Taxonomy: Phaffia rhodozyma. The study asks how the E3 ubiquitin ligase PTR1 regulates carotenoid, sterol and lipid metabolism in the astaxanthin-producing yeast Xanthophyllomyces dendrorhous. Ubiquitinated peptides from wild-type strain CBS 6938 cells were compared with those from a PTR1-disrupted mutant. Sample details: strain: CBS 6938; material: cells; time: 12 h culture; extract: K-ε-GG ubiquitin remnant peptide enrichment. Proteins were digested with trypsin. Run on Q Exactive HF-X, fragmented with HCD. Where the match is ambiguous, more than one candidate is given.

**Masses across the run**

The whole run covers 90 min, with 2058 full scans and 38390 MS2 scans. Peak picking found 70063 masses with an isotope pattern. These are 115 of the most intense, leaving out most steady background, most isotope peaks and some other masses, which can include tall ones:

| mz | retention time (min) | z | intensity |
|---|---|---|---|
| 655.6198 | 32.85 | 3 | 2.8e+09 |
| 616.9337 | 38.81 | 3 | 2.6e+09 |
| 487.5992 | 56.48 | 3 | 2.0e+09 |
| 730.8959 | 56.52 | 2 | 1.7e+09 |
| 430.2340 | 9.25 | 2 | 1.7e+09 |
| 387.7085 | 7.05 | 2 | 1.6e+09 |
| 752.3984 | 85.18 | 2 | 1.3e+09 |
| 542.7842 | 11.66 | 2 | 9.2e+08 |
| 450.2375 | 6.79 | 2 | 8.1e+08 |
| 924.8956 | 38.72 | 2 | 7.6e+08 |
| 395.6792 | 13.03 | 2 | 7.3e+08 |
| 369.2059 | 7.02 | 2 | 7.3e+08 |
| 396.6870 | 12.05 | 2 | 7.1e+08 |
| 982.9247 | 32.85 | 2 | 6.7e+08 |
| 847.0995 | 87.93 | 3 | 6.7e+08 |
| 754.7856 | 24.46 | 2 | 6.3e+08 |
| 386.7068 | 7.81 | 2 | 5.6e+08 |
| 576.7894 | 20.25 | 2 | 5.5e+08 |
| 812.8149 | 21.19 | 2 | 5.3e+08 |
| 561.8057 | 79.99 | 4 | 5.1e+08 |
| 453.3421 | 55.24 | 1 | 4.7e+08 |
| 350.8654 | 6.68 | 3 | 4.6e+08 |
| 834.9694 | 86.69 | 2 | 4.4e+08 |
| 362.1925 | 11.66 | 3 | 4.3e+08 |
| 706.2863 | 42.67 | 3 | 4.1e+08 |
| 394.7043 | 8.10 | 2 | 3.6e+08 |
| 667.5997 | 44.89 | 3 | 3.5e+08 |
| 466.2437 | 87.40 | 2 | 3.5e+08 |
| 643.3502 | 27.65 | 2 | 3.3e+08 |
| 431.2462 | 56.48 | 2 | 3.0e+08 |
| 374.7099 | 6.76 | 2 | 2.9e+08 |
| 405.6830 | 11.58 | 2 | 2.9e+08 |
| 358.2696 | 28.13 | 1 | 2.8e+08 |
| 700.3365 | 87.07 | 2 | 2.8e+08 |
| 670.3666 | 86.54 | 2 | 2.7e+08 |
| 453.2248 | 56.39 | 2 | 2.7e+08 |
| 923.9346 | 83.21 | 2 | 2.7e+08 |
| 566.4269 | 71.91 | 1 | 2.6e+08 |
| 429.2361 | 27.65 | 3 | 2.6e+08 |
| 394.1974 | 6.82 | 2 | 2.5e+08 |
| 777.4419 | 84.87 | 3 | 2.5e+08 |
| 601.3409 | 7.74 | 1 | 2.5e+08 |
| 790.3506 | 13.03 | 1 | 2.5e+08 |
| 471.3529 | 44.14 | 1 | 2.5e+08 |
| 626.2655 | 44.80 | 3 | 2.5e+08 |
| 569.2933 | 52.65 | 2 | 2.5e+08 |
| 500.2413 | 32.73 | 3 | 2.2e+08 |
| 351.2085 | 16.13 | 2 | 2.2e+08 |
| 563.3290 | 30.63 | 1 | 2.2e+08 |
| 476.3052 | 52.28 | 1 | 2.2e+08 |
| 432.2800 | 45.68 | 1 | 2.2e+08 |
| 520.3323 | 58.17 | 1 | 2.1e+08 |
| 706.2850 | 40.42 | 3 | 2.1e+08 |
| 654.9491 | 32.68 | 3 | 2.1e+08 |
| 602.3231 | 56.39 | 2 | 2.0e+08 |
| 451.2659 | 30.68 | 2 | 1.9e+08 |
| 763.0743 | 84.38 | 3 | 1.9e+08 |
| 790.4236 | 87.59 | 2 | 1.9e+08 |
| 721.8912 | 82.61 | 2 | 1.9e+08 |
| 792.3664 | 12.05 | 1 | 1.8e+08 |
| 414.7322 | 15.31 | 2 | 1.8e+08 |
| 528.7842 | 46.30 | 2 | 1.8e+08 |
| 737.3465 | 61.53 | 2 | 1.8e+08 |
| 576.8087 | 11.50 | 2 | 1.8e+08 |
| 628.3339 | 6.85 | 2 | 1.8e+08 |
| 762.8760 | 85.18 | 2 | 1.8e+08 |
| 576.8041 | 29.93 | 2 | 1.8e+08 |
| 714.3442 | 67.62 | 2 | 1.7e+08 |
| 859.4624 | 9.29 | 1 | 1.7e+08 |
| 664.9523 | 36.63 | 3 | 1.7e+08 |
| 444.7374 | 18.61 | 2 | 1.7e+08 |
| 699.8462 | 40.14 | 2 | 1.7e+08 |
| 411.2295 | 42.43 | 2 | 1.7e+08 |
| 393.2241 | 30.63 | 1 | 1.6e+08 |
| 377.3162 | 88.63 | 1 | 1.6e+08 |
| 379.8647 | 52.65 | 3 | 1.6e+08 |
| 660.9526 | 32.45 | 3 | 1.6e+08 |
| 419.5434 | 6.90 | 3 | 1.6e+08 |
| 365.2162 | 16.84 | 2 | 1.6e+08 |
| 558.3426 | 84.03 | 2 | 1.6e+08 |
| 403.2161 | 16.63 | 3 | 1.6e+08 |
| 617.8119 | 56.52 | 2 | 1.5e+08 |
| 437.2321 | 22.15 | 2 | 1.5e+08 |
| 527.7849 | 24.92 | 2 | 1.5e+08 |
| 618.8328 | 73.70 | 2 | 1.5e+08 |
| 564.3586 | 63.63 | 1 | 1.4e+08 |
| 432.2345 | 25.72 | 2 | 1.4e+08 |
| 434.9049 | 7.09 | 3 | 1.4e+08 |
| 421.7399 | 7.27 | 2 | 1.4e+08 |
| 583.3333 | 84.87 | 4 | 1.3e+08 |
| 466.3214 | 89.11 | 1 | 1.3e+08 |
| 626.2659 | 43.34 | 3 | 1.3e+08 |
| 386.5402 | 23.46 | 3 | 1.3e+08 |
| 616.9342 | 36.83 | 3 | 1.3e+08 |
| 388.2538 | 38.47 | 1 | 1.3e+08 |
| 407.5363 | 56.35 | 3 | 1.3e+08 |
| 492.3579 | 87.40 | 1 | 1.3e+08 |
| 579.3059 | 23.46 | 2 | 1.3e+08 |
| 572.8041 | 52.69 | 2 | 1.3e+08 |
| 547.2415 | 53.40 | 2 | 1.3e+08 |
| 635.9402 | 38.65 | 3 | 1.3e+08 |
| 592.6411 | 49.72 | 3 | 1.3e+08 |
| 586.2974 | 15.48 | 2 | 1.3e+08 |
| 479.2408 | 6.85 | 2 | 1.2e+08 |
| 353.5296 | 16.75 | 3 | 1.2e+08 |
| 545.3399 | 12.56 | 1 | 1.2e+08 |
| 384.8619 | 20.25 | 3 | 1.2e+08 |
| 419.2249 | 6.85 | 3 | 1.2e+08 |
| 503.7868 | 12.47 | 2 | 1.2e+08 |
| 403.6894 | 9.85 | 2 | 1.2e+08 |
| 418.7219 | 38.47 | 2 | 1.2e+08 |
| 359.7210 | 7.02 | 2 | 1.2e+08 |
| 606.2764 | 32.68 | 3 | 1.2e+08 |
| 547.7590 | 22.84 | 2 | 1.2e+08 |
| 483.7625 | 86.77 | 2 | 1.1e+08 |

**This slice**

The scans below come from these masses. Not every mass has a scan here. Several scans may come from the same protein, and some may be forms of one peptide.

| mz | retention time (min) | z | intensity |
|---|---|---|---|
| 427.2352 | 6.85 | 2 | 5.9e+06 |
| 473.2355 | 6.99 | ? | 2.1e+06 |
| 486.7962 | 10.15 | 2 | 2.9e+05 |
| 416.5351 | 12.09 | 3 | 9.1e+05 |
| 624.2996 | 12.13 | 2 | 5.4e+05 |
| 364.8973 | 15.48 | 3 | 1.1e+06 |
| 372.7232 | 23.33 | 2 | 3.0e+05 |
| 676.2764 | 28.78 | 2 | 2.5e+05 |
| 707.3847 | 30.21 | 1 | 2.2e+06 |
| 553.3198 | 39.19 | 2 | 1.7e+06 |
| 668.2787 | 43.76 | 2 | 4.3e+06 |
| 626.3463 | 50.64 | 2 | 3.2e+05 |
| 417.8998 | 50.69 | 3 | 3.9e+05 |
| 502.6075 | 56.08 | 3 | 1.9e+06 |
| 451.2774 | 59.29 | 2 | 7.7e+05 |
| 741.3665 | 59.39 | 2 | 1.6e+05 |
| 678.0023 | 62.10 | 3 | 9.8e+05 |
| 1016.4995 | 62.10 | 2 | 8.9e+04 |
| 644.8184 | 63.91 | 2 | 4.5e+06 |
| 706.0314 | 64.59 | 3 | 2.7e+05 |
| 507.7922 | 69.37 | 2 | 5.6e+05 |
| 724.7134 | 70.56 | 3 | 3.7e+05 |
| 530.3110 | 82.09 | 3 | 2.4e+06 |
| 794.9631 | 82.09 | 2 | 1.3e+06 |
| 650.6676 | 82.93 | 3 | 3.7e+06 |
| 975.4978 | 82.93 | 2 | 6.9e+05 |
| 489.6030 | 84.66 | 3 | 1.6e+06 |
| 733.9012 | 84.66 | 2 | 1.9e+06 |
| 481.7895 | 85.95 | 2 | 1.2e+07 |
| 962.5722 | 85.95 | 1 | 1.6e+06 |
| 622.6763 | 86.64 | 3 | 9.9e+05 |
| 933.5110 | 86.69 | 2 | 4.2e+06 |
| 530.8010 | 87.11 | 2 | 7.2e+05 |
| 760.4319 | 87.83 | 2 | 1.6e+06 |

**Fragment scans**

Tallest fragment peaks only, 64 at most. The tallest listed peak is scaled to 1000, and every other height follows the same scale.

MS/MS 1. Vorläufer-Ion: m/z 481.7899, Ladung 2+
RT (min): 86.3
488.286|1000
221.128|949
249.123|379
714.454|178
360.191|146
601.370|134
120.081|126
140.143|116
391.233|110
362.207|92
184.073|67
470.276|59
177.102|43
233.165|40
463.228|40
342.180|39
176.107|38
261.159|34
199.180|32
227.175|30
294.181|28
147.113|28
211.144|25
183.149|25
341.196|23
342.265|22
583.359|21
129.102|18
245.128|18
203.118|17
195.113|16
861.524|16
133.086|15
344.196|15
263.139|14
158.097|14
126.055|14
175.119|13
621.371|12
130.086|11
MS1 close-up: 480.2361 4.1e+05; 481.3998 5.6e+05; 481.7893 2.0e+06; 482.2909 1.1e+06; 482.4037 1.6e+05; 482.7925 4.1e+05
Possible sequences:
  TFLLPPFK, very high, 99%
Peak annotations:
120.081,F immonium
129.102,y1-H2O
130.086,y1-NH3
147.113,y1
183.149,int LP-CO
195.113,int PP
199.180,int LL-CO
211.144,int LP
221.128,a2
227.175,int LL
233.165,int FL-CO
245.128,int PF
249.123,b2
261.159,int FL
294.181,y2
342.180,int PPF
344.196,b3-H2O
362.207,b3
391.233,y3
470.276,y4-H2O
488.286,y4
601.370,y5
714.454,y6
861.524,y7

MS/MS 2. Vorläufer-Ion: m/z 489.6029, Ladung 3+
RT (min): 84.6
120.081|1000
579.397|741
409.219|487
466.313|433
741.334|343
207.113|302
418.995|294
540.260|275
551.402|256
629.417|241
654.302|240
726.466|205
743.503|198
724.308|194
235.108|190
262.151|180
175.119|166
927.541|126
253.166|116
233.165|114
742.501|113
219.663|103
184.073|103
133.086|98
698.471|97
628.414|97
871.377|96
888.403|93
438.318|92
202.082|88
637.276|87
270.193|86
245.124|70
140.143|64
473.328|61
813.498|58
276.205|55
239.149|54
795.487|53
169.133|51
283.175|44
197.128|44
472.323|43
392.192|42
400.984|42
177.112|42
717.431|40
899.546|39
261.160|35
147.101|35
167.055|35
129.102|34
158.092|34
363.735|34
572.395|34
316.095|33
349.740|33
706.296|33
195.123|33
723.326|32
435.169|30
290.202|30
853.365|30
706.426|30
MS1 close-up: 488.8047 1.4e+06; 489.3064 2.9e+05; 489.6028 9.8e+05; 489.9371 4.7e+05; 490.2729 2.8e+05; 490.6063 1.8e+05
Possible sequences:
  IRPVLFSNMFSR, very high, 99%
Peak annotations:
120.081,F immonium
158.092,y1-NH3
169.133,int PV-CO
175.119,y1
184.073,int SN-H2O
197.128,int PV
202.082,int SN
207.113,int FS-CO
233.165,int LF-CO
235.108,int FS
245.124,y2-NH3
253.166,b2-NH3
261.160,int LF
262.151,y2
270.193,b2
290.202,b5^2
363.735,b6^2
392.192,y3-NH3
409.219,y3
438.318,a4
466.313,b4
540.260,y4
551.402,a5
579.397,b5
637.276,y5-NH3
654.302,y5
698.471,a6
723.326,y6-H2O
724.308,y6-NH3
726.466,b6
741.334,y6
795.487,b7-H2O
813.498,b7
871.377,y7-NH3
888.403,y7
899.546,a8
927.541,b8

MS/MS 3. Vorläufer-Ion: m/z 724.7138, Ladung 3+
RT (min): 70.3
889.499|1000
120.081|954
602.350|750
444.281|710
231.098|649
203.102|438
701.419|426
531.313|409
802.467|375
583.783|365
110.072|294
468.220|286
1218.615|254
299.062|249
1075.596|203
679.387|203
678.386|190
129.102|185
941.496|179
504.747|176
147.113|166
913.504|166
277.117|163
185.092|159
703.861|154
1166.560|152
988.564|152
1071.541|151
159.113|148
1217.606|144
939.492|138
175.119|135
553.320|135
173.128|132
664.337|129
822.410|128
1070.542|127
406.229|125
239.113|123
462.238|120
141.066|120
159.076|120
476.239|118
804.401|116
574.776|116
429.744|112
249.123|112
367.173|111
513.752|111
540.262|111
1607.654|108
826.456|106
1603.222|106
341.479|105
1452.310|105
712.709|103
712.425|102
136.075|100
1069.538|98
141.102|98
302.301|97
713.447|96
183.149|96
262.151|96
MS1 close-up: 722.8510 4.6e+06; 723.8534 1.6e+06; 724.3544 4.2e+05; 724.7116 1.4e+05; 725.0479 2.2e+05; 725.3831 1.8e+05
Possible sequences:
  TQHTPVGTFGASVSTVASPSLK, very high, 99%
Peak annotations:
110.072,H immonium
120.081,F immonium
129.102,y1-H2O
141.066,int GT-H2O
147.113,y1
159.076,int GT
185.092,int SP
239.113,int HT
249.123,int TF
367.173,b3
444.281,y4
468.220,b4
476.239,b9-H2O^2
504.747,b10-H2O^2
513.752,b10^2
531.313,y5
540.262,b11-H2O^2
583.783,b12-H2O^2
602.350,y6
664.337,b6
701.419,y7
802.467,y8
804.401,b8-H2O
822.410,b8
889.499,y9
988.564,y10
1075.596,y11
1166.560,b12-H2O

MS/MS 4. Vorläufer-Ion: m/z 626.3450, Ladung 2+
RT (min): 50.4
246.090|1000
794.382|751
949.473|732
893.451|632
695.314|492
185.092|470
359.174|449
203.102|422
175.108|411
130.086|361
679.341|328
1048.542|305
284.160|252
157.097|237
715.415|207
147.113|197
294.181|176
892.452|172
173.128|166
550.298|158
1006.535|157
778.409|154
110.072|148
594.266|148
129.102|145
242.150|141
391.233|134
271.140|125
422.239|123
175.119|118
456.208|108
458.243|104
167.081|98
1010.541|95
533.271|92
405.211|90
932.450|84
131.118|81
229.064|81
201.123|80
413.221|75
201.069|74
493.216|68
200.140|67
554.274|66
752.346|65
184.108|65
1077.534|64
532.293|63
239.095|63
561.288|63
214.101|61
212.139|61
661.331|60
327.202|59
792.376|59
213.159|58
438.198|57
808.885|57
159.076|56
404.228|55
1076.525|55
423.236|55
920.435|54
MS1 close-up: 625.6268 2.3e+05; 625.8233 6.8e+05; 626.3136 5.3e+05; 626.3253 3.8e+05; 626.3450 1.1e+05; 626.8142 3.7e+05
Possible sequences:
  LQASHPNLPFK, high, 90%
Peak annotations:
110.072,H immonium
129.102,y1-H2O
130.086,y1-NH3
147.113,y1
242.150,b2
294.181,y2
391.233,y3
561.288,y10-NH3^2
715.415,y6
1010.541,y9
Probably mixed in: MNIVVTTTGC[Carbamidomethyl]R [z=2] - y1 175.119, b2 246.090, b3 359.174, b4 458.243, y4 493.216, y5 594.266, y6 695.314, y7 794.382, y8 893.451, y9 1006.535

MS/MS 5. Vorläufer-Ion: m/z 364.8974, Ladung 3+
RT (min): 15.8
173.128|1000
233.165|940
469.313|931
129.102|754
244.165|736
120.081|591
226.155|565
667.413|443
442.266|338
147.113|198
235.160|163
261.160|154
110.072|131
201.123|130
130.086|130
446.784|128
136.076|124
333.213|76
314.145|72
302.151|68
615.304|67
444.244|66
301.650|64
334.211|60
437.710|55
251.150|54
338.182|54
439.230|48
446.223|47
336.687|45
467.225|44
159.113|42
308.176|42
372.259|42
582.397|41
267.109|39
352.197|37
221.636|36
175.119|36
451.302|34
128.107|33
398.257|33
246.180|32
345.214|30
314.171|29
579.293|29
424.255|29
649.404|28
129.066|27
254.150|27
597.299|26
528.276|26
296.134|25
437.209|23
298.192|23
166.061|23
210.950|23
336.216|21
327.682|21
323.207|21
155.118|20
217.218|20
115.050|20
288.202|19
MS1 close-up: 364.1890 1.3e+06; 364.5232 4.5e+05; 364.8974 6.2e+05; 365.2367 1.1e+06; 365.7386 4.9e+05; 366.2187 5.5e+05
Possible sequences:
  SLPKPKPPTK, very high, 98%
Peak annotations:
129.102,y1-H2O
130.086,y1-NH3
147.113,y1
173.128,a2
201.123,b2
221.636,y4^2
298.192,y8^3
323.207,int PKP
334.211,y6^2
345.214,y3
398.257,y7^2
424.255,y4-H2O
442.266,y4
446.784,y8^2
451.302,int PKPK
649.404,y6-H2O
667.413,y6

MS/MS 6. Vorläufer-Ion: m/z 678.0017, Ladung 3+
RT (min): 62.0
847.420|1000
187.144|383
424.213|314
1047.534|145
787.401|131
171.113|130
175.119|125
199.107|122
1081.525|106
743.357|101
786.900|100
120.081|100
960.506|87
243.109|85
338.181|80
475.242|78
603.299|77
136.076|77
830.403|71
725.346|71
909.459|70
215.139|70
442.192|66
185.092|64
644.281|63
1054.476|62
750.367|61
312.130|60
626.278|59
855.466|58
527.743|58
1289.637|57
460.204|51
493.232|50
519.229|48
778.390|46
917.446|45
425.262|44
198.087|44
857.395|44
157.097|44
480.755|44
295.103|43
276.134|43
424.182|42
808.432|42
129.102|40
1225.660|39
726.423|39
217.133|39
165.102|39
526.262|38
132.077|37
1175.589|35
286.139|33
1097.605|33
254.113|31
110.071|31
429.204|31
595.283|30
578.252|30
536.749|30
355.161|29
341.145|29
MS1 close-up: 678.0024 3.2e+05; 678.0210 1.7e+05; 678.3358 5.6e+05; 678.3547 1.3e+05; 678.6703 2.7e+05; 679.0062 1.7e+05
Possible sequences:
  TPSSSPSVNQSLPFQHYR, high, 95%
Peak annotations:
110.071,H immonium
120.081,F immonium
136.076,Y immonium
157.097,int PS-CO
171.113,a2
175.119,y1
185.092,int PS
199.107,b2
243.109,int NQ
276.134,int FQ
286.139,b3
338.181,y2
355.161,b4-H2O
424.213,y6^2
442.192,b5-H2O
460.204,b5
475.242,y3
480.755,y7^2
526.262,int PSVNQ
603.299,y4
626.278,b7-H2O
644.281,b7
725.346,b8-H2O
743.357,b8
750.367,y5
778.390,y13-NH3^2
786.900,y13^2
787.401,y13^2 iso1
847.420,y6
857.395,b9
917.446,y16^2
960.506,y7
1047.534,y8
1054.476,b11-H2O
1175.589,y9
1289.637,y10

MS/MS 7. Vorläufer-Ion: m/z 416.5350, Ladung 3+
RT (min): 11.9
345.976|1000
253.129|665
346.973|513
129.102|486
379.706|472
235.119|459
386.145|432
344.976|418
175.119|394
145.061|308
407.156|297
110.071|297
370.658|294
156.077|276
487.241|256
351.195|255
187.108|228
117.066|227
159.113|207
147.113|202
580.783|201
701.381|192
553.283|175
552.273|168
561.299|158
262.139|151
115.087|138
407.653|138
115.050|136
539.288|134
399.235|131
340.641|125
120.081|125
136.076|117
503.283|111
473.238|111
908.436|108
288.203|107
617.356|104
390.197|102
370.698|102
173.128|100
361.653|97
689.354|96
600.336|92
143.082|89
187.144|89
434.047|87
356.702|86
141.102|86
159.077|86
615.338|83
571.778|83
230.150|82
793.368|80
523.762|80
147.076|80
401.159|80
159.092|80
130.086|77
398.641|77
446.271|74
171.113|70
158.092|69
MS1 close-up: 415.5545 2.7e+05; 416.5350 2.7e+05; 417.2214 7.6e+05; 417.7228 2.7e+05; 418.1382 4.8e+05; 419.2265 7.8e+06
Possible sequences:
  SGGTGSWKPHPH, very high, 99%
Peak annotations:
110.071,H immonium
117.066,a2
145.061,b2
156.077,y1
159.092,W immonium
235.119,y2-H2O
253.129,y2
473.238,y8^2
487.241,y4
523.762,y9^2
552.273,y10^2
571.778,y11-H2O^2
580.783,y11^2
615.338,y5

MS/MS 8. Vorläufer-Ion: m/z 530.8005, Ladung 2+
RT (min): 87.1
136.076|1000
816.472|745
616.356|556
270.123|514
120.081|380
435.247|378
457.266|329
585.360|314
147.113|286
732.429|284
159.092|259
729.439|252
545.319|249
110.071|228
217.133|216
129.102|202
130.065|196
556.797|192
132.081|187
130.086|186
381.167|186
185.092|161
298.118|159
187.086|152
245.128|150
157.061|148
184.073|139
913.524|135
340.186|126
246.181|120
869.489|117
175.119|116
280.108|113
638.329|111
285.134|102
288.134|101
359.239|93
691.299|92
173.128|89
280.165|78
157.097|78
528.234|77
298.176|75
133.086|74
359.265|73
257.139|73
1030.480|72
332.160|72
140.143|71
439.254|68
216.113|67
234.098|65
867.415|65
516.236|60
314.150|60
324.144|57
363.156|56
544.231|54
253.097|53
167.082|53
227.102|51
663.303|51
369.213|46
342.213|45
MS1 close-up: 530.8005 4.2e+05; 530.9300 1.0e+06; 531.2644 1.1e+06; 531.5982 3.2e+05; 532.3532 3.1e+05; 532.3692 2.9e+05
Possible sequences:
  FPSIAWALR, very high, 99%
Peak annotations:
120.081,F immonium
159.092,W immonium
175.119,y1
217.133,a2
245.128,b2
280.165,int PSI-H2O
298.176,int PSI
314.150,b3-H2O
332.160,b3
342.213,y3-NH3
359.239,y3
369.213,int PSIA
457.266,y8^2
545.319,y4
616.356,y5
729.439,y6
816.472,y7
913.524,y8

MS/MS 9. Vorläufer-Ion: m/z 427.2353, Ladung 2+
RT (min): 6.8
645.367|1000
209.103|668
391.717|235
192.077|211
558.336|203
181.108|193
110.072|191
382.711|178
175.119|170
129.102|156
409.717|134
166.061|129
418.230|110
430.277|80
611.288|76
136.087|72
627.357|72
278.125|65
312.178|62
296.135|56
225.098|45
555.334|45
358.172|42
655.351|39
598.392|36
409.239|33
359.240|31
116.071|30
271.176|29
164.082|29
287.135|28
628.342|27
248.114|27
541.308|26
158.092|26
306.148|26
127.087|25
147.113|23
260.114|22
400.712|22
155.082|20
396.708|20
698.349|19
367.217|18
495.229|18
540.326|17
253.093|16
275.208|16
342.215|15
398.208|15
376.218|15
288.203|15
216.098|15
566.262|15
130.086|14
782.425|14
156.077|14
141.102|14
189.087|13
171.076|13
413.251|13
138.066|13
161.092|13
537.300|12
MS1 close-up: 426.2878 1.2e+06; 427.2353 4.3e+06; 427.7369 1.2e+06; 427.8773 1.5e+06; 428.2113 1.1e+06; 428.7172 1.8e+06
Possible sequences:
  AHSQAAIR, very high, 99%
Peak annotations:
110.072,H immonium
158.092,y1-NH3
175.119,y1
181.108,a2
209.103,b2
216.098,int SQ
225.098,int HS
271.176,y2-NH3
278.125,b3-H2O
287.135,int SQA
288.203,y2
296.135,b3
342.215,y3-NH3
358.172,int SQAA
359.240,y3
382.711,y7-H2O^2
391.717,y7^2
413.251,y4-NH3
418.230,prec-H2O^2
430.277,y4
495.229,b5
541.308,y5-NH3
558.336,y5
566.262,b6
627.357,y6-H2O
628.342,y6-NH3
645.367,y6
782.425,y7

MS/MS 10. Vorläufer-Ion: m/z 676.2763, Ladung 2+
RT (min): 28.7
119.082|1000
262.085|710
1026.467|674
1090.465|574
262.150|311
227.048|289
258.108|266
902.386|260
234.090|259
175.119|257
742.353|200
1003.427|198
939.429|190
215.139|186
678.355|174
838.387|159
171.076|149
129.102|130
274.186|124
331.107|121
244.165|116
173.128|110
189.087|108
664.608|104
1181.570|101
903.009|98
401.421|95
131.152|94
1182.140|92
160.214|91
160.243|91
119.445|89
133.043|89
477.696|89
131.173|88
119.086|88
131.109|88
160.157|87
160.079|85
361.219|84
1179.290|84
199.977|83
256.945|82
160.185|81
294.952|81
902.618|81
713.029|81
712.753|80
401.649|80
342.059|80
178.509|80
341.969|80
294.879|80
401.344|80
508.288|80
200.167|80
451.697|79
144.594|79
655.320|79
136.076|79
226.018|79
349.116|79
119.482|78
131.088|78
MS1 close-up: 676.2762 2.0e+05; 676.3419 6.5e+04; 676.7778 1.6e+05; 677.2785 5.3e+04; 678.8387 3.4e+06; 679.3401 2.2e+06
Possible sequences:
  TC[Carbamidomethyl]STC[Carbamidomethyl]SM[Oxidation]FVSR, very high, 99%
Peak annotations:
133.043,C(cam) immonium
175.119,y1
234.090,a2
262.085,b2
262.150,y2
331.107,b3-H2O
349.116,b3
361.219,y3
451.697,y7^2
508.288,y4
655.320,y5
678.355,y6-CH4SO
742.353,y6
838.387,y7-CH4SO
902.386,y7
939.429,y8-CH4SO
1003.427,y8
1026.467,y9-CH4SO
1090.465,y9

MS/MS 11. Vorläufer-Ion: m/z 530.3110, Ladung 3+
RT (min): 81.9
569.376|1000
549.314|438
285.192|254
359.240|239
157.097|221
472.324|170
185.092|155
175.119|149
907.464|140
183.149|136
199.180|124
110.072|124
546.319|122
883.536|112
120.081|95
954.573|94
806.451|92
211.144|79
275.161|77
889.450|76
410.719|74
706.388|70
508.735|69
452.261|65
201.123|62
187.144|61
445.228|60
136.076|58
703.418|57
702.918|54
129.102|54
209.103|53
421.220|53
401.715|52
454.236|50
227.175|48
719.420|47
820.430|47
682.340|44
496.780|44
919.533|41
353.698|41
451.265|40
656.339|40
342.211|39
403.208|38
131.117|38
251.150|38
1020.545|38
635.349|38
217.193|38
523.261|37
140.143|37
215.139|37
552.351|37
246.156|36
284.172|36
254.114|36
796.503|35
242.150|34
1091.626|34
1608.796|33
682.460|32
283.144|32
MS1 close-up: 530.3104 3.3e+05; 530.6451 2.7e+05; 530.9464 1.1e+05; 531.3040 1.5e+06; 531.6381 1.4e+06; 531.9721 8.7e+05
Possible sequences:
  SPSLLHASNLPILAR, very high, 99%
Peak annotations:
110.072,H immonium
157.097,a2
175.119,y1
183.149,int LP-CO
185.092,b2
199.180,int LL-CO
201.123,int SL
209.103,int HA
211.144,int LP
227.175,int LL
246.156,y2
251.150,int LH
254.114,b3-H2O
285.192,y5^2
342.211,y3-NH3
353.698,b7^2
359.240,y3
445.228,b9-H2O^2
451.265,int SLLH
454.236,b9^2
472.324,y4
546.319,y10^2
552.351,y5-NH3
569.376,y5
635.349,b6
682.460,y6
702.918,y13^2
703.418,y13^2 iso1
706.388,b7
796.503,y7
883.536,y8
889.450,b9-H2O
907.464,b9
954.573,y9
1020.545,b10
1091.626,y10

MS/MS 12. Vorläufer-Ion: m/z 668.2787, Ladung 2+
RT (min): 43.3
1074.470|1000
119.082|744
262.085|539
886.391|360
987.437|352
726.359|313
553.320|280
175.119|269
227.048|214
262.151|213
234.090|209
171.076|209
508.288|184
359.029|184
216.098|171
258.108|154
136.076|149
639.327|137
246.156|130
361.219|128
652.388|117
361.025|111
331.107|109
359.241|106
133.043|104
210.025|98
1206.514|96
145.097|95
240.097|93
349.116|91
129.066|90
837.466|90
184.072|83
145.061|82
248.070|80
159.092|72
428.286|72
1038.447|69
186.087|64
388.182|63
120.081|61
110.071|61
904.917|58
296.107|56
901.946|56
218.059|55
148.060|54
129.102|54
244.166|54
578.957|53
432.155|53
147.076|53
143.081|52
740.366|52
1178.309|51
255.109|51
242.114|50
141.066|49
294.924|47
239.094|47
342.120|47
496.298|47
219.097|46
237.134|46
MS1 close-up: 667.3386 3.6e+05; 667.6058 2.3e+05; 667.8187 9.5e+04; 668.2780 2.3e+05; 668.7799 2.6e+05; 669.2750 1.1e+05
Relative to scan 10, the neutral mass is about 16.00 Da lighter. The peaks in common include scan 10's b2, b3, y1, y2, y3 and y4. Moved by the same mass: that scan's y5 to 639.327, y6 to 726.359, y7 to 886.391, y8 to 987.437, y9 to 1074.470.
Possible sequences:
  TC[Carbamidomethyl]STC[Carbamidomethyl]SMFVSR, very high, 99%
Peak annotations:
120.081,F immonium
133.043,C(cam) immonium
175.119,y1
234.090,a2
248.070,int C[Carbamidomethyl]S
262.085,b2
262.151,y2
331.107,b3-H2O
349.116,b3
361.219,y3
432.155,b4-H2O
508.288,y4
639.327,y5
726.359,y6
886.391,y7
987.437,y8
1074.470,y9

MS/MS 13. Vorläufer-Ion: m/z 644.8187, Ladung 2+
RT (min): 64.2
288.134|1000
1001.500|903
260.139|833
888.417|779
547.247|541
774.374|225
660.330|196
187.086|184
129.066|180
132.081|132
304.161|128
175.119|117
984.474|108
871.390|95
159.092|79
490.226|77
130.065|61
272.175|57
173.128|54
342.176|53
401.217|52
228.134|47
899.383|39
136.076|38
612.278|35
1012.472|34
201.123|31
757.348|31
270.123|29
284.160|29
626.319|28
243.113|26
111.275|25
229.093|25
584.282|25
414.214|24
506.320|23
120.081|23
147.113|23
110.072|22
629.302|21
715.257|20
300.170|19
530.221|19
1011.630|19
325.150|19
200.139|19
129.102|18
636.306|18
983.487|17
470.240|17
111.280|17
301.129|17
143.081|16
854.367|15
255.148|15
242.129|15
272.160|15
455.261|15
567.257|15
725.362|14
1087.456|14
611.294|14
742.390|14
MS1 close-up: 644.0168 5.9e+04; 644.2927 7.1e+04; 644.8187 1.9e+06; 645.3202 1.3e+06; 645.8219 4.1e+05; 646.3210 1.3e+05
Possible sequences:
  TWINNLGGEER, very high, 99%
Peak annotations:
159.092,W immonium
175.119,y1
200.139,int IN-CO
228.134,int IN
229.093,int NN
260.139,a2
270.123,b2-H2O
272.175,int WI-CO
288.134,b2
300.170,int WI
304.161,y2
342.176,int INN
401.217,b3
414.214,int WIN
455.261,int INNL
490.226,y4
530.221,y5-NH3
547.247,y5
611.294,b5-H2O
612.278,b5-NH3
629.302,b5
636.306,prec-NH3^2
660.330,y6
725.362,b6-NH3
742.390,b6
757.348,y7-NH3
774.374,y7
871.390,y8-NH3
888.417,y8
983.487,y9-H2O
984.474,y9-NH3
1001.500,y9

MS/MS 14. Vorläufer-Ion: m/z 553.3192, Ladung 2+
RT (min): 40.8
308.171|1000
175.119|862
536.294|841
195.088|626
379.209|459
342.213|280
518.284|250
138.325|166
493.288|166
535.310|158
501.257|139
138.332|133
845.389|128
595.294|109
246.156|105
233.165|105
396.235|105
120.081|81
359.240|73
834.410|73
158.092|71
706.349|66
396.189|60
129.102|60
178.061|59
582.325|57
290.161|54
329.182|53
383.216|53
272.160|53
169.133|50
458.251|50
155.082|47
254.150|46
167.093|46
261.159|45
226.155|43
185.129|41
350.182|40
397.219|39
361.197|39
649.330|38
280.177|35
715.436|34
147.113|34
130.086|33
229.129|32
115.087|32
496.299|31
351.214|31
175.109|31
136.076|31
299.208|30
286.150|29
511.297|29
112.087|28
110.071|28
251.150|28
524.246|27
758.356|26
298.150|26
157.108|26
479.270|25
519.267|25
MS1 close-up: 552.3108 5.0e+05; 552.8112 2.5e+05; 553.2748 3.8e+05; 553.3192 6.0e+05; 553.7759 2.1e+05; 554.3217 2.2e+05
Possible sequences: unassigned

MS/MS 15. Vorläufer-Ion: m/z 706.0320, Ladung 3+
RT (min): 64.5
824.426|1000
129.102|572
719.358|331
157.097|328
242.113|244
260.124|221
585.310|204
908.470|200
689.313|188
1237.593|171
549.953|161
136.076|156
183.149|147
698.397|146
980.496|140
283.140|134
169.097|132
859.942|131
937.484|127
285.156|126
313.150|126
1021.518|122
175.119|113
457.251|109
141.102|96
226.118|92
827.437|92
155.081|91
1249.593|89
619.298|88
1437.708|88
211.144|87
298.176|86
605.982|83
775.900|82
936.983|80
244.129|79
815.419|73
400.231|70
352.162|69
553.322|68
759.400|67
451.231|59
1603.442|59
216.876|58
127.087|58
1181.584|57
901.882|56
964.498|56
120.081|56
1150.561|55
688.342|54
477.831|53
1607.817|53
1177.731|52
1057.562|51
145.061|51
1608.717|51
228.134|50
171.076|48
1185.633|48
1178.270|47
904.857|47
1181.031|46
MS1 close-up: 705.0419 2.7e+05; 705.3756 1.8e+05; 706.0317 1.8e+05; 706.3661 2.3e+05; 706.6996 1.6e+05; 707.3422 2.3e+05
Possible sequences:
  GVSGPAPISISEGHELGAGPAGR, very high, 99%
Peak annotations:
127.087,int GP-CO
129.102,a2
141.102,int PA-CO
145.061,int SG
155.081,int GP
157.097,b2
169.097,int PA
175.119,y1
183.149,int PI-CO
211.144,int PI
226.118,b3-H2O
242.113,int SGP
244.129,b3
283.140,b4-H2O
298.176,int PIS
313.150,int SGPA
400.231,y4
451.231,b6-H2O
457.251,y5
585.310,y7
619.298,y13^2
698.397,y8
719.358,y15^2
775.900,y16^2
815.419,y17-H2O^2
824.426,y17^2
827.437,y9
859.942,y18^2
908.470,y19^2
936.983,y20^2
937.484,y20^2 iso1
964.498,y10
980.496,y21^2
1021.518,y11
1150.561,y12
1237.593,y13
1437.708,y15

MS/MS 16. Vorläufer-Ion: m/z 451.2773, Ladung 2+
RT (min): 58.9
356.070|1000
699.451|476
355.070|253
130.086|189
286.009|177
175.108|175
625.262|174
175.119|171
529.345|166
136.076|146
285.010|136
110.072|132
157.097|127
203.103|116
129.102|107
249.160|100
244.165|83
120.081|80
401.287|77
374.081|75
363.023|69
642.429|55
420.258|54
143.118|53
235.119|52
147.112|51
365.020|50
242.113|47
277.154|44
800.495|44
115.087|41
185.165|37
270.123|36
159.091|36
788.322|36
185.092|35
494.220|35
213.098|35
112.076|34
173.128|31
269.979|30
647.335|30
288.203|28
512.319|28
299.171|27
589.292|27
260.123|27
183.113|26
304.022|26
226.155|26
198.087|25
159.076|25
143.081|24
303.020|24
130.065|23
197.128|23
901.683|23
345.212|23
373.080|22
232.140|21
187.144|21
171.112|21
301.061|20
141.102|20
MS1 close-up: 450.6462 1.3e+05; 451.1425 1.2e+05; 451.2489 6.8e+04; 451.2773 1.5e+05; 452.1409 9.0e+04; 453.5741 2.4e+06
Possible sequences:
  TTGLQLLR, very high, 99%
Peak annotations:
175.108,a2
175.119,y1
185.092,b2-H2O
203.103,b2
242.113,b3-H2O
260.123,b3
288.203,y2
299.171,int GLQ
401.287,y3
512.319,y4-NH3
529.345,y4
642.429,y5
699.451,y6
800.495,y7

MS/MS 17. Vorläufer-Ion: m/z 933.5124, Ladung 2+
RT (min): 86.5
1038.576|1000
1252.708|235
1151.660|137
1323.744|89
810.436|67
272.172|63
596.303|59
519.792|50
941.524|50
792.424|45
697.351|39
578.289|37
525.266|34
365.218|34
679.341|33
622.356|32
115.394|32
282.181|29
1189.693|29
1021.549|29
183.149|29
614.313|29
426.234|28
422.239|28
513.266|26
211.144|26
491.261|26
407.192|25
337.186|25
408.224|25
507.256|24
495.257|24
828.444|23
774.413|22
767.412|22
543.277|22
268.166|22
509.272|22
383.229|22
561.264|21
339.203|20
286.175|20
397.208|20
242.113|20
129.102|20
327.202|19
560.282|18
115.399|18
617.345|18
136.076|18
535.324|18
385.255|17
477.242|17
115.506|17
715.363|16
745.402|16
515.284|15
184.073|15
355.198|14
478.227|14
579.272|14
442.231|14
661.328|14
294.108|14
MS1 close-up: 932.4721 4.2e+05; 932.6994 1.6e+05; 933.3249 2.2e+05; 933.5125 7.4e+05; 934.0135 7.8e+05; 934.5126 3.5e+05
Possible sequences:
  TSSGPLATLPPVQTMLPR, very high, 99%
Peak annotations:
183.149,int PL-CO
211.144,int PL
242.113,int SGP
268.166,int GPL
272.172,y2
282.181,int PLA
286.175,int LAT
339.203,int GPLA
355.198,int SGPL
383.229,int PLAT
385.255,y3
422.239,int PPVQ
426.234,int PVQT
515.284,a6
519.792,y9^2
525.266,b6-H2O
543.277,b6
596.303,b7-H2O
614.313,b7
617.345,y5
697.351,b8-H2O
715.363,b8
745.402,y6
810.436,b9-H2O
828.444,b9
941.524,y8
1021.549,y9-NH3
1038.576,y9
1151.660,y10
1252.708,y11
1323.744,y12

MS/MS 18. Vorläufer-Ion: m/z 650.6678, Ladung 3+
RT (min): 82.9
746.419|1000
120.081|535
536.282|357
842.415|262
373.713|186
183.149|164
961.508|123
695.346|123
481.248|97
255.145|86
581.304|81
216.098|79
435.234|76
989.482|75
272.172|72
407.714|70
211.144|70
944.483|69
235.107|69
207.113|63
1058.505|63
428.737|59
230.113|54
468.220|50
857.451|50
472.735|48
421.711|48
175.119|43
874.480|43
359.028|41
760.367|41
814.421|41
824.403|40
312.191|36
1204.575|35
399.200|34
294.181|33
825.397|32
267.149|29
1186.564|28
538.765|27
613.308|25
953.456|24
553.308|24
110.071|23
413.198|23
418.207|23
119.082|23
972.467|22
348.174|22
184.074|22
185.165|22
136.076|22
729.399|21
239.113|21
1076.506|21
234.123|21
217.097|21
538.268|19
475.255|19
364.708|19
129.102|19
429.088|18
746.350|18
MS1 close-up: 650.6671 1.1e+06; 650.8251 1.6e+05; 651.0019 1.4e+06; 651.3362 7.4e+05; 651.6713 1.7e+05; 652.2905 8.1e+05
Possible sequences:
  TQTHLNFFSQPITYPR, very high, 99%
Peak annotations:
110.071,H immonium
120.081,F immonium
136.076,Y immonium
175.119,y1
183.149,int PI-CO
207.113,int FS-CO
211.144,int PI
216.098,int SQ
217.097,int FS-H2O
230.113,b2
235.107,int FS
239.113,int TH
255.145,y2-NH3
272.172,y2
294.181,int PIT-H2O
312.191,int PIT
348.174,b6^2
364.708,y6-H2O^2
373.713,y6^2
413.198,b7-NH3^2
418.207,y3-NH3
421.711,b7^2
428.737,y7-H2O^2
435.234,y3
468.220,b4
475.255,int PITY
536.282,y4
538.765,b9^2
553.308,a5
581.304,b5
695.346,b6
729.399,y6-NH3
746.419,y6
814.421,a7
824.403,b7-H2O
842.415,b7
857.451,y7-NH3
874.480,y7
944.483,y8-NH3
961.508,y8
989.482,b8
1058.505,b9-H2O
1076.506,b9
1186.564,b10-H2O
1204.575,b10

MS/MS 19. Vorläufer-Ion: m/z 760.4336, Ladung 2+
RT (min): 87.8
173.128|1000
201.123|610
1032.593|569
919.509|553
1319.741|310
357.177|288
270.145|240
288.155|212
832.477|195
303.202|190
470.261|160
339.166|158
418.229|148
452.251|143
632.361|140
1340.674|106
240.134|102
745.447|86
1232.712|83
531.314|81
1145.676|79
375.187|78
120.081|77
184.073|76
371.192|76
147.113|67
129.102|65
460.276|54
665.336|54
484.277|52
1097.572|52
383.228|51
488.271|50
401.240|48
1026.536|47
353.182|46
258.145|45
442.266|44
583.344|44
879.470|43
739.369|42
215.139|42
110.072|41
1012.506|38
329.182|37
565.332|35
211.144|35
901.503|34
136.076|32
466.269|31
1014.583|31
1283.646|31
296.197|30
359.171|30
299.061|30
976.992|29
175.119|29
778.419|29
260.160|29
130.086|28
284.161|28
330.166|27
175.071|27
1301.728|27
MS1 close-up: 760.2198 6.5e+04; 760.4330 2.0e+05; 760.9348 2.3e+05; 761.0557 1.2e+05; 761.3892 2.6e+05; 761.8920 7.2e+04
Possible sequences:
  TVSSILSSLTIDGVK, very high, 99%
Peak annotations:
129.102,y1-H2O
130.086,y1-NH3
147.113,y1
173.128,a2
175.071,int SS
201.123,b2
215.139,int LT
260.160,a3
270.145,b3-H2O
288.155,b3
303.202,y3
330.166,int TID
357.177,b4-H2O
375.187,b4
401.240,int SSIL
418.229,y4
460.276,a5
470.261,b5-H2O
488.271,b5
531.314,y5
583.344,b6-H2O
632.361,y6
745.447,y7
832.477,y8
901.503,y9-H2O
919.509,y9
1014.583,y10-H2O
1032.593,y10
1145.676,y11
1232.712,y12
1301.728,y13-H2O
1319.741,y13
Probably mixed in: GTVAFASGLHGWAFTLNTFAGR [z=3] - y1 175.119, b3 258.145, b4 329.182, y6 665.336, y7 778.419, y8 879.470, y9 1026.536, y10 1097.572, y11 1283.646, y12 1340.674

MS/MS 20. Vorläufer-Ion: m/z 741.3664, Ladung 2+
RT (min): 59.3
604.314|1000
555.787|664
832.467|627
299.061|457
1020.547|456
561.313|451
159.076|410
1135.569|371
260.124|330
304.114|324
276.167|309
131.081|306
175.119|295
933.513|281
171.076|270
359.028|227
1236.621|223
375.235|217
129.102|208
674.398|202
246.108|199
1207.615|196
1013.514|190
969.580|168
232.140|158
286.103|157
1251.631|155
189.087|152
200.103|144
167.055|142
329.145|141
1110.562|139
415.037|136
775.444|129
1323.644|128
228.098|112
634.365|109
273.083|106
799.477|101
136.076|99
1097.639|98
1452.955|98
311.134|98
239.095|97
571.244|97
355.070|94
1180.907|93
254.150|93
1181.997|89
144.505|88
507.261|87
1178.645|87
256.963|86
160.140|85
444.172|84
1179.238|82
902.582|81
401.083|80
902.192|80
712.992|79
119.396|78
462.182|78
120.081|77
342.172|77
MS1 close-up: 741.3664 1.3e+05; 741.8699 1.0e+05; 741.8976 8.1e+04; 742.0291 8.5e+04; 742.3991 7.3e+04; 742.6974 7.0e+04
Possible sequences:
  SASTDSTGTLWVTR, very high, 99%
Peak annotations:
131.081,a2
159.076,b2
175.119,y1
228.098,b3-H2O
246.108,b3
260.124,int AST
276.167,y2
286.103,int STD-H2O
304.114,int STD
329.145,b4-H2O
375.235,y3
444.172,b5-H2O
462.182,b5
561.313,y4
674.398,y5
775.444,y6
832.467,y7
933.513,y8
1020.547,y9
1135.569,y10
1236.621,y11
1323.644,y12

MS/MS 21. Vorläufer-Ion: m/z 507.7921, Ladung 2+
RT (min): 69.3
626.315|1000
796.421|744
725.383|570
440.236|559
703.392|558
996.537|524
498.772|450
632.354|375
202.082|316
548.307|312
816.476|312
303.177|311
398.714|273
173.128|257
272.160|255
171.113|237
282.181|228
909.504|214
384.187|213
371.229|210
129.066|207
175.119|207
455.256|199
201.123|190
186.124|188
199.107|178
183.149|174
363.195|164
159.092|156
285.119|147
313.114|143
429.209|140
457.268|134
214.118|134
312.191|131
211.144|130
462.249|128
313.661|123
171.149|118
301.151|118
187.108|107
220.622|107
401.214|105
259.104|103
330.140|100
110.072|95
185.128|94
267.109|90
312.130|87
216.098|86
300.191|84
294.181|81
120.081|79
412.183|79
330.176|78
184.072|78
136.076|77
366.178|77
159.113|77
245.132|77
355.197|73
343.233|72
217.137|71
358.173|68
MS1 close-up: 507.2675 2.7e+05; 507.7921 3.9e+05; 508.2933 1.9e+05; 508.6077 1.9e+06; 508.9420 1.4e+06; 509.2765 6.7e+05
Possible sequences:
  TPLAGLGMVR, very high, 99%
Peak annotations:
171.113,a2
175.119,y1
199.107,b2
294.181,b3-H2O
312.191,b3
457.268,y9^2
462.249,y4
632.354,y6
703.392,y7
816.476,y8
Probably mixed in: AGSNVVSLAVWHGAR [z=3] - b2 129.066, b3 216.098, y3 303.177, b4 330.140, b5 429.209, y4 440.236, y5 626.315, y6 725.383, y7 796.421, y8 909.504, y9 996.537

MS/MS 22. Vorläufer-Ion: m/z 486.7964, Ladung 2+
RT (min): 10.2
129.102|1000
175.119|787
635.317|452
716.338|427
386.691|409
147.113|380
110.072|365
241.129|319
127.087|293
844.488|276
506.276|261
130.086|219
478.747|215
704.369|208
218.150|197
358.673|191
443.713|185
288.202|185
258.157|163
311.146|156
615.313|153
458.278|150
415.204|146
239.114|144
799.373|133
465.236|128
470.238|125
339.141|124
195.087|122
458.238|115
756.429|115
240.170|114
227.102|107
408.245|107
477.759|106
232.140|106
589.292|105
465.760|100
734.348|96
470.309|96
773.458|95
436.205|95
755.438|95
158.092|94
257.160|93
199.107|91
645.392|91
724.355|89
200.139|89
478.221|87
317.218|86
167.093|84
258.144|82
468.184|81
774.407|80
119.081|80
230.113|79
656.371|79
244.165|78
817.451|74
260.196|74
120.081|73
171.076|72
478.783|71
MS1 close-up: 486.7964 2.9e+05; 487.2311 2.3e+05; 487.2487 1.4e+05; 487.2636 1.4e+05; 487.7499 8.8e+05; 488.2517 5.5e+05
Possible sequences:
  KAQSLQVAK, very high, 99%
Peak annotations:
129.102,y1-H2O
130.086,y1-NH3
147.113,y1
200.139,b2
218.150,y2
317.218,y3
645.392,y6
656.371,b6
755.438,b7
756.429,y7-NH3
844.488,y8

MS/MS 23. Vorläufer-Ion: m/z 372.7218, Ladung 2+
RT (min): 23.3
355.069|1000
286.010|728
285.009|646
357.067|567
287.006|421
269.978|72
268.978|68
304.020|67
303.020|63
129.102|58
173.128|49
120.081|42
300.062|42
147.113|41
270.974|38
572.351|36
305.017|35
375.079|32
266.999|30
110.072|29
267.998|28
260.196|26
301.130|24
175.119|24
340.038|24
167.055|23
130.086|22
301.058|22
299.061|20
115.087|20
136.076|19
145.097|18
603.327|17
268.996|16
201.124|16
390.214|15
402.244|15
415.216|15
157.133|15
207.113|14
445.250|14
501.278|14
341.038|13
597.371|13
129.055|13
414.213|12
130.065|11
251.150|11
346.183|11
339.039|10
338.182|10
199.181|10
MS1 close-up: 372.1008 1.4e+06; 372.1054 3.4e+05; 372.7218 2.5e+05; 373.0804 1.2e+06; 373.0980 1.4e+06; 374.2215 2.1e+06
Possible sequences:
  ATGILNR, high, 90%
Peak annotations:
145.097,a2
175.119,y1
402.244,y3
572.351,y5

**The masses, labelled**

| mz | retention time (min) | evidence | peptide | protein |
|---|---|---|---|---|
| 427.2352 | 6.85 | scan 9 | AHSQAAIR | Ribosome biogenesis regulatory protein (A0A0F7SEJ5) |
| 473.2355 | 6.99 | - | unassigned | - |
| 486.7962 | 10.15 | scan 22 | KAQSLQVAK | Predicted regulator of rRNA gene transcription (MYB-binding protein) (A0A0F7SIG4) |
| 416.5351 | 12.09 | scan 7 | SGGTGSWKPHPH | Predicted regulator of rRNA gene transcription (MYB-binding protein) (A0A0F7SIG4) |
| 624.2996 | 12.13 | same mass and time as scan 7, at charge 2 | SGGTGSWKPHPH | Predicted regulator of rRNA gene transcription (MYB-binding protein) (A0A0F7SIG4) |
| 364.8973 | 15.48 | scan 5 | SLPKPKPPTK | Ribosome biogenesis regulatory protein (A0A0F7SEJ5) |
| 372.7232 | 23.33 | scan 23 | ATGILNR | Predicted regulator of rRNA gene transcription (MYB-binding protein) (A0A0F7SIG4) |
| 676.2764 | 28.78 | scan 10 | TC[Carbamidomethyl]STC[Carbamidomethyl]SM[Oxidation]FVSR | Predicted regulator of rRNA gene transcription (MYB-binding protein) (A0A0F7SIG4) |
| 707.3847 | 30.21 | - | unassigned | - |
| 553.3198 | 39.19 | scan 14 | unassigned | - |
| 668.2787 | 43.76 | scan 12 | TC[Carbamidomethyl]STC[Carbamidomethyl]SMFVSR | Predicted regulator of rRNA gene transcription (MYB-binding protein) (A0A0F7SIG4) |
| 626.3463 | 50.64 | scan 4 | LQASHPNLPFK | Predicted regulator of rRNA gene transcription (MYB-binding protein) (A0A0F7SIG4) |
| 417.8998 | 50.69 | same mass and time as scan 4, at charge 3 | LQASHPNLPFK | Predicted regulator of rRNA gene transcription (MYB-binding protein) (A0A0F7SIG4) |
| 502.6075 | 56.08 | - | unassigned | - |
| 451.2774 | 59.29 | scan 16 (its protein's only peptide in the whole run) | TTGLQLLR | Nuclear matrix protein (A0A0F7SU71) (rests on one peptide) |
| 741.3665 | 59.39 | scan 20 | SASTDSTGTLWVTR | Predicted regulator of rRNA gene transcription (MYB-binding protein) (A0A0F7SIG4) |
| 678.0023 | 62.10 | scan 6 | TPSSSPSVNQSLPFQHYR | GTPase-activating protein (A0A0F7ST02) |
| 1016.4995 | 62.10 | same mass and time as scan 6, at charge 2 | TPSSSPSVNQSLPFQHYR | GTPase-activating protein (A0A0F7ST02) |
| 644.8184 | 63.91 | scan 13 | TWINNLGGEER | Predicted regulator of rRNA gene transcription (MYB-binding protein) (A0A0F7SIG4) |
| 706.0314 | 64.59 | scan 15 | GVSGPAPISISEGHELGAGPAGR | Ribosome biogenesis regulatory protein (A0A0F7SEJ5) |
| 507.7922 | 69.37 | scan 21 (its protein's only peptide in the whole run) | TPLAGLGMVR | Uncharacterized protein family UPF0592 (A0A0F7SPZ0) (rests on one peptide) |
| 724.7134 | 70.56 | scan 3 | TQHTPVGTFGASVSTVASPSLK | GTPase-activating protein (A0A0F7ST02) |
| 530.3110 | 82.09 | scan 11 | SPSLLHASNLPILAR | Predicted regulator of rRNA gene transcription (MYB-binding protein) (A0A0F7SIG4) |
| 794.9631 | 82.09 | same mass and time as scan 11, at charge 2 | SPSLLHASNLPILAR | Predicted regulator of rRNA gene transcription (MYB-binding protein) (A0A0F7SIG4) |
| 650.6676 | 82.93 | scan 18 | TQTHLNFFSQPITYPR | GTPase-activating protein (A0A0F7ST02) |
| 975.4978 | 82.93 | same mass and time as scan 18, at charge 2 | TQTHLNFFSQPITYPR | GTPase-activating protein (A0A0F7ST02) |
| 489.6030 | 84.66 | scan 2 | IRPVLFSNMFSR | Predicted regulator of rRNA gene transcription (MYB-binding protein) (A0A0F7SIG4) |
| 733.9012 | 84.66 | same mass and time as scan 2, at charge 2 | IRPVLFSNMFSR | Predicted regulator of rRNA gene transcription (MYB-binding protein) (A0A0F7SIG4) |
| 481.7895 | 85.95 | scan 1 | TFLLPPFK | Predicted regulator of rRNA gene transcription (MYB-binding protein) (A0A0F7SIG4) |
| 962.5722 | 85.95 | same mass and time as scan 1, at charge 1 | TFLLPPFK | Predicted regulator of rRNA gene transcription (MYB-binding protein) (A0A0F7SIG4) |
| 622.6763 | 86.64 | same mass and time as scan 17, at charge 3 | TSSGPLATLPPVQTMLPR | Ribosome biogenesis regulatory protein (A0A0F7SEJ5) |
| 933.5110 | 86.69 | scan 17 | TSSGPLATLPPVQTMLPR | Ribosome biogenesis regulatory protein (A0A0F7SEJ5) |
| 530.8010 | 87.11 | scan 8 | FPSIAWALR | Predicted regulator of rRNA gene transcription (MYB-binding protein) (A0A0F7SIG4) |
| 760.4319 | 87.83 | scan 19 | TVSSILSSLTIDGVK | Predicted regulator of rRNA gene transcription (MYB-binding protein) (A0A0F7SIG4) |

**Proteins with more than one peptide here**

- Scans 1, 2, 4, 7, 8, 10, 11, 12, 13, 19, 20, 22 and 23: 12 peptides of Predicted regulator of rRNA gene transcription (MYB-binding protein) (A0A0F7SIG4, Phaffia rhodozyma). These scans cover residues 292-325, 348-359, 439-449, 497-511, 634-647, 973-979, 1008-1027 and 1067-1087 of its 1292 residues.
- Scans 3, 6 and 18: 3 peptides of GTPase-activating protein (A0A0F7ST02, Phaffia rhodozyma). These scans cover residues 114-129 and 1077-1116 of its 1222 residues.
- Scans 5, 9, 15 and 17: 4 peptides of Ribosome biogenesis regulatory protein (A0A0F7SEJ5, Phaffia rhodozyma). These scans cover residues 9-16, 74-91, 94-103 and 200-222 of its 342 residues.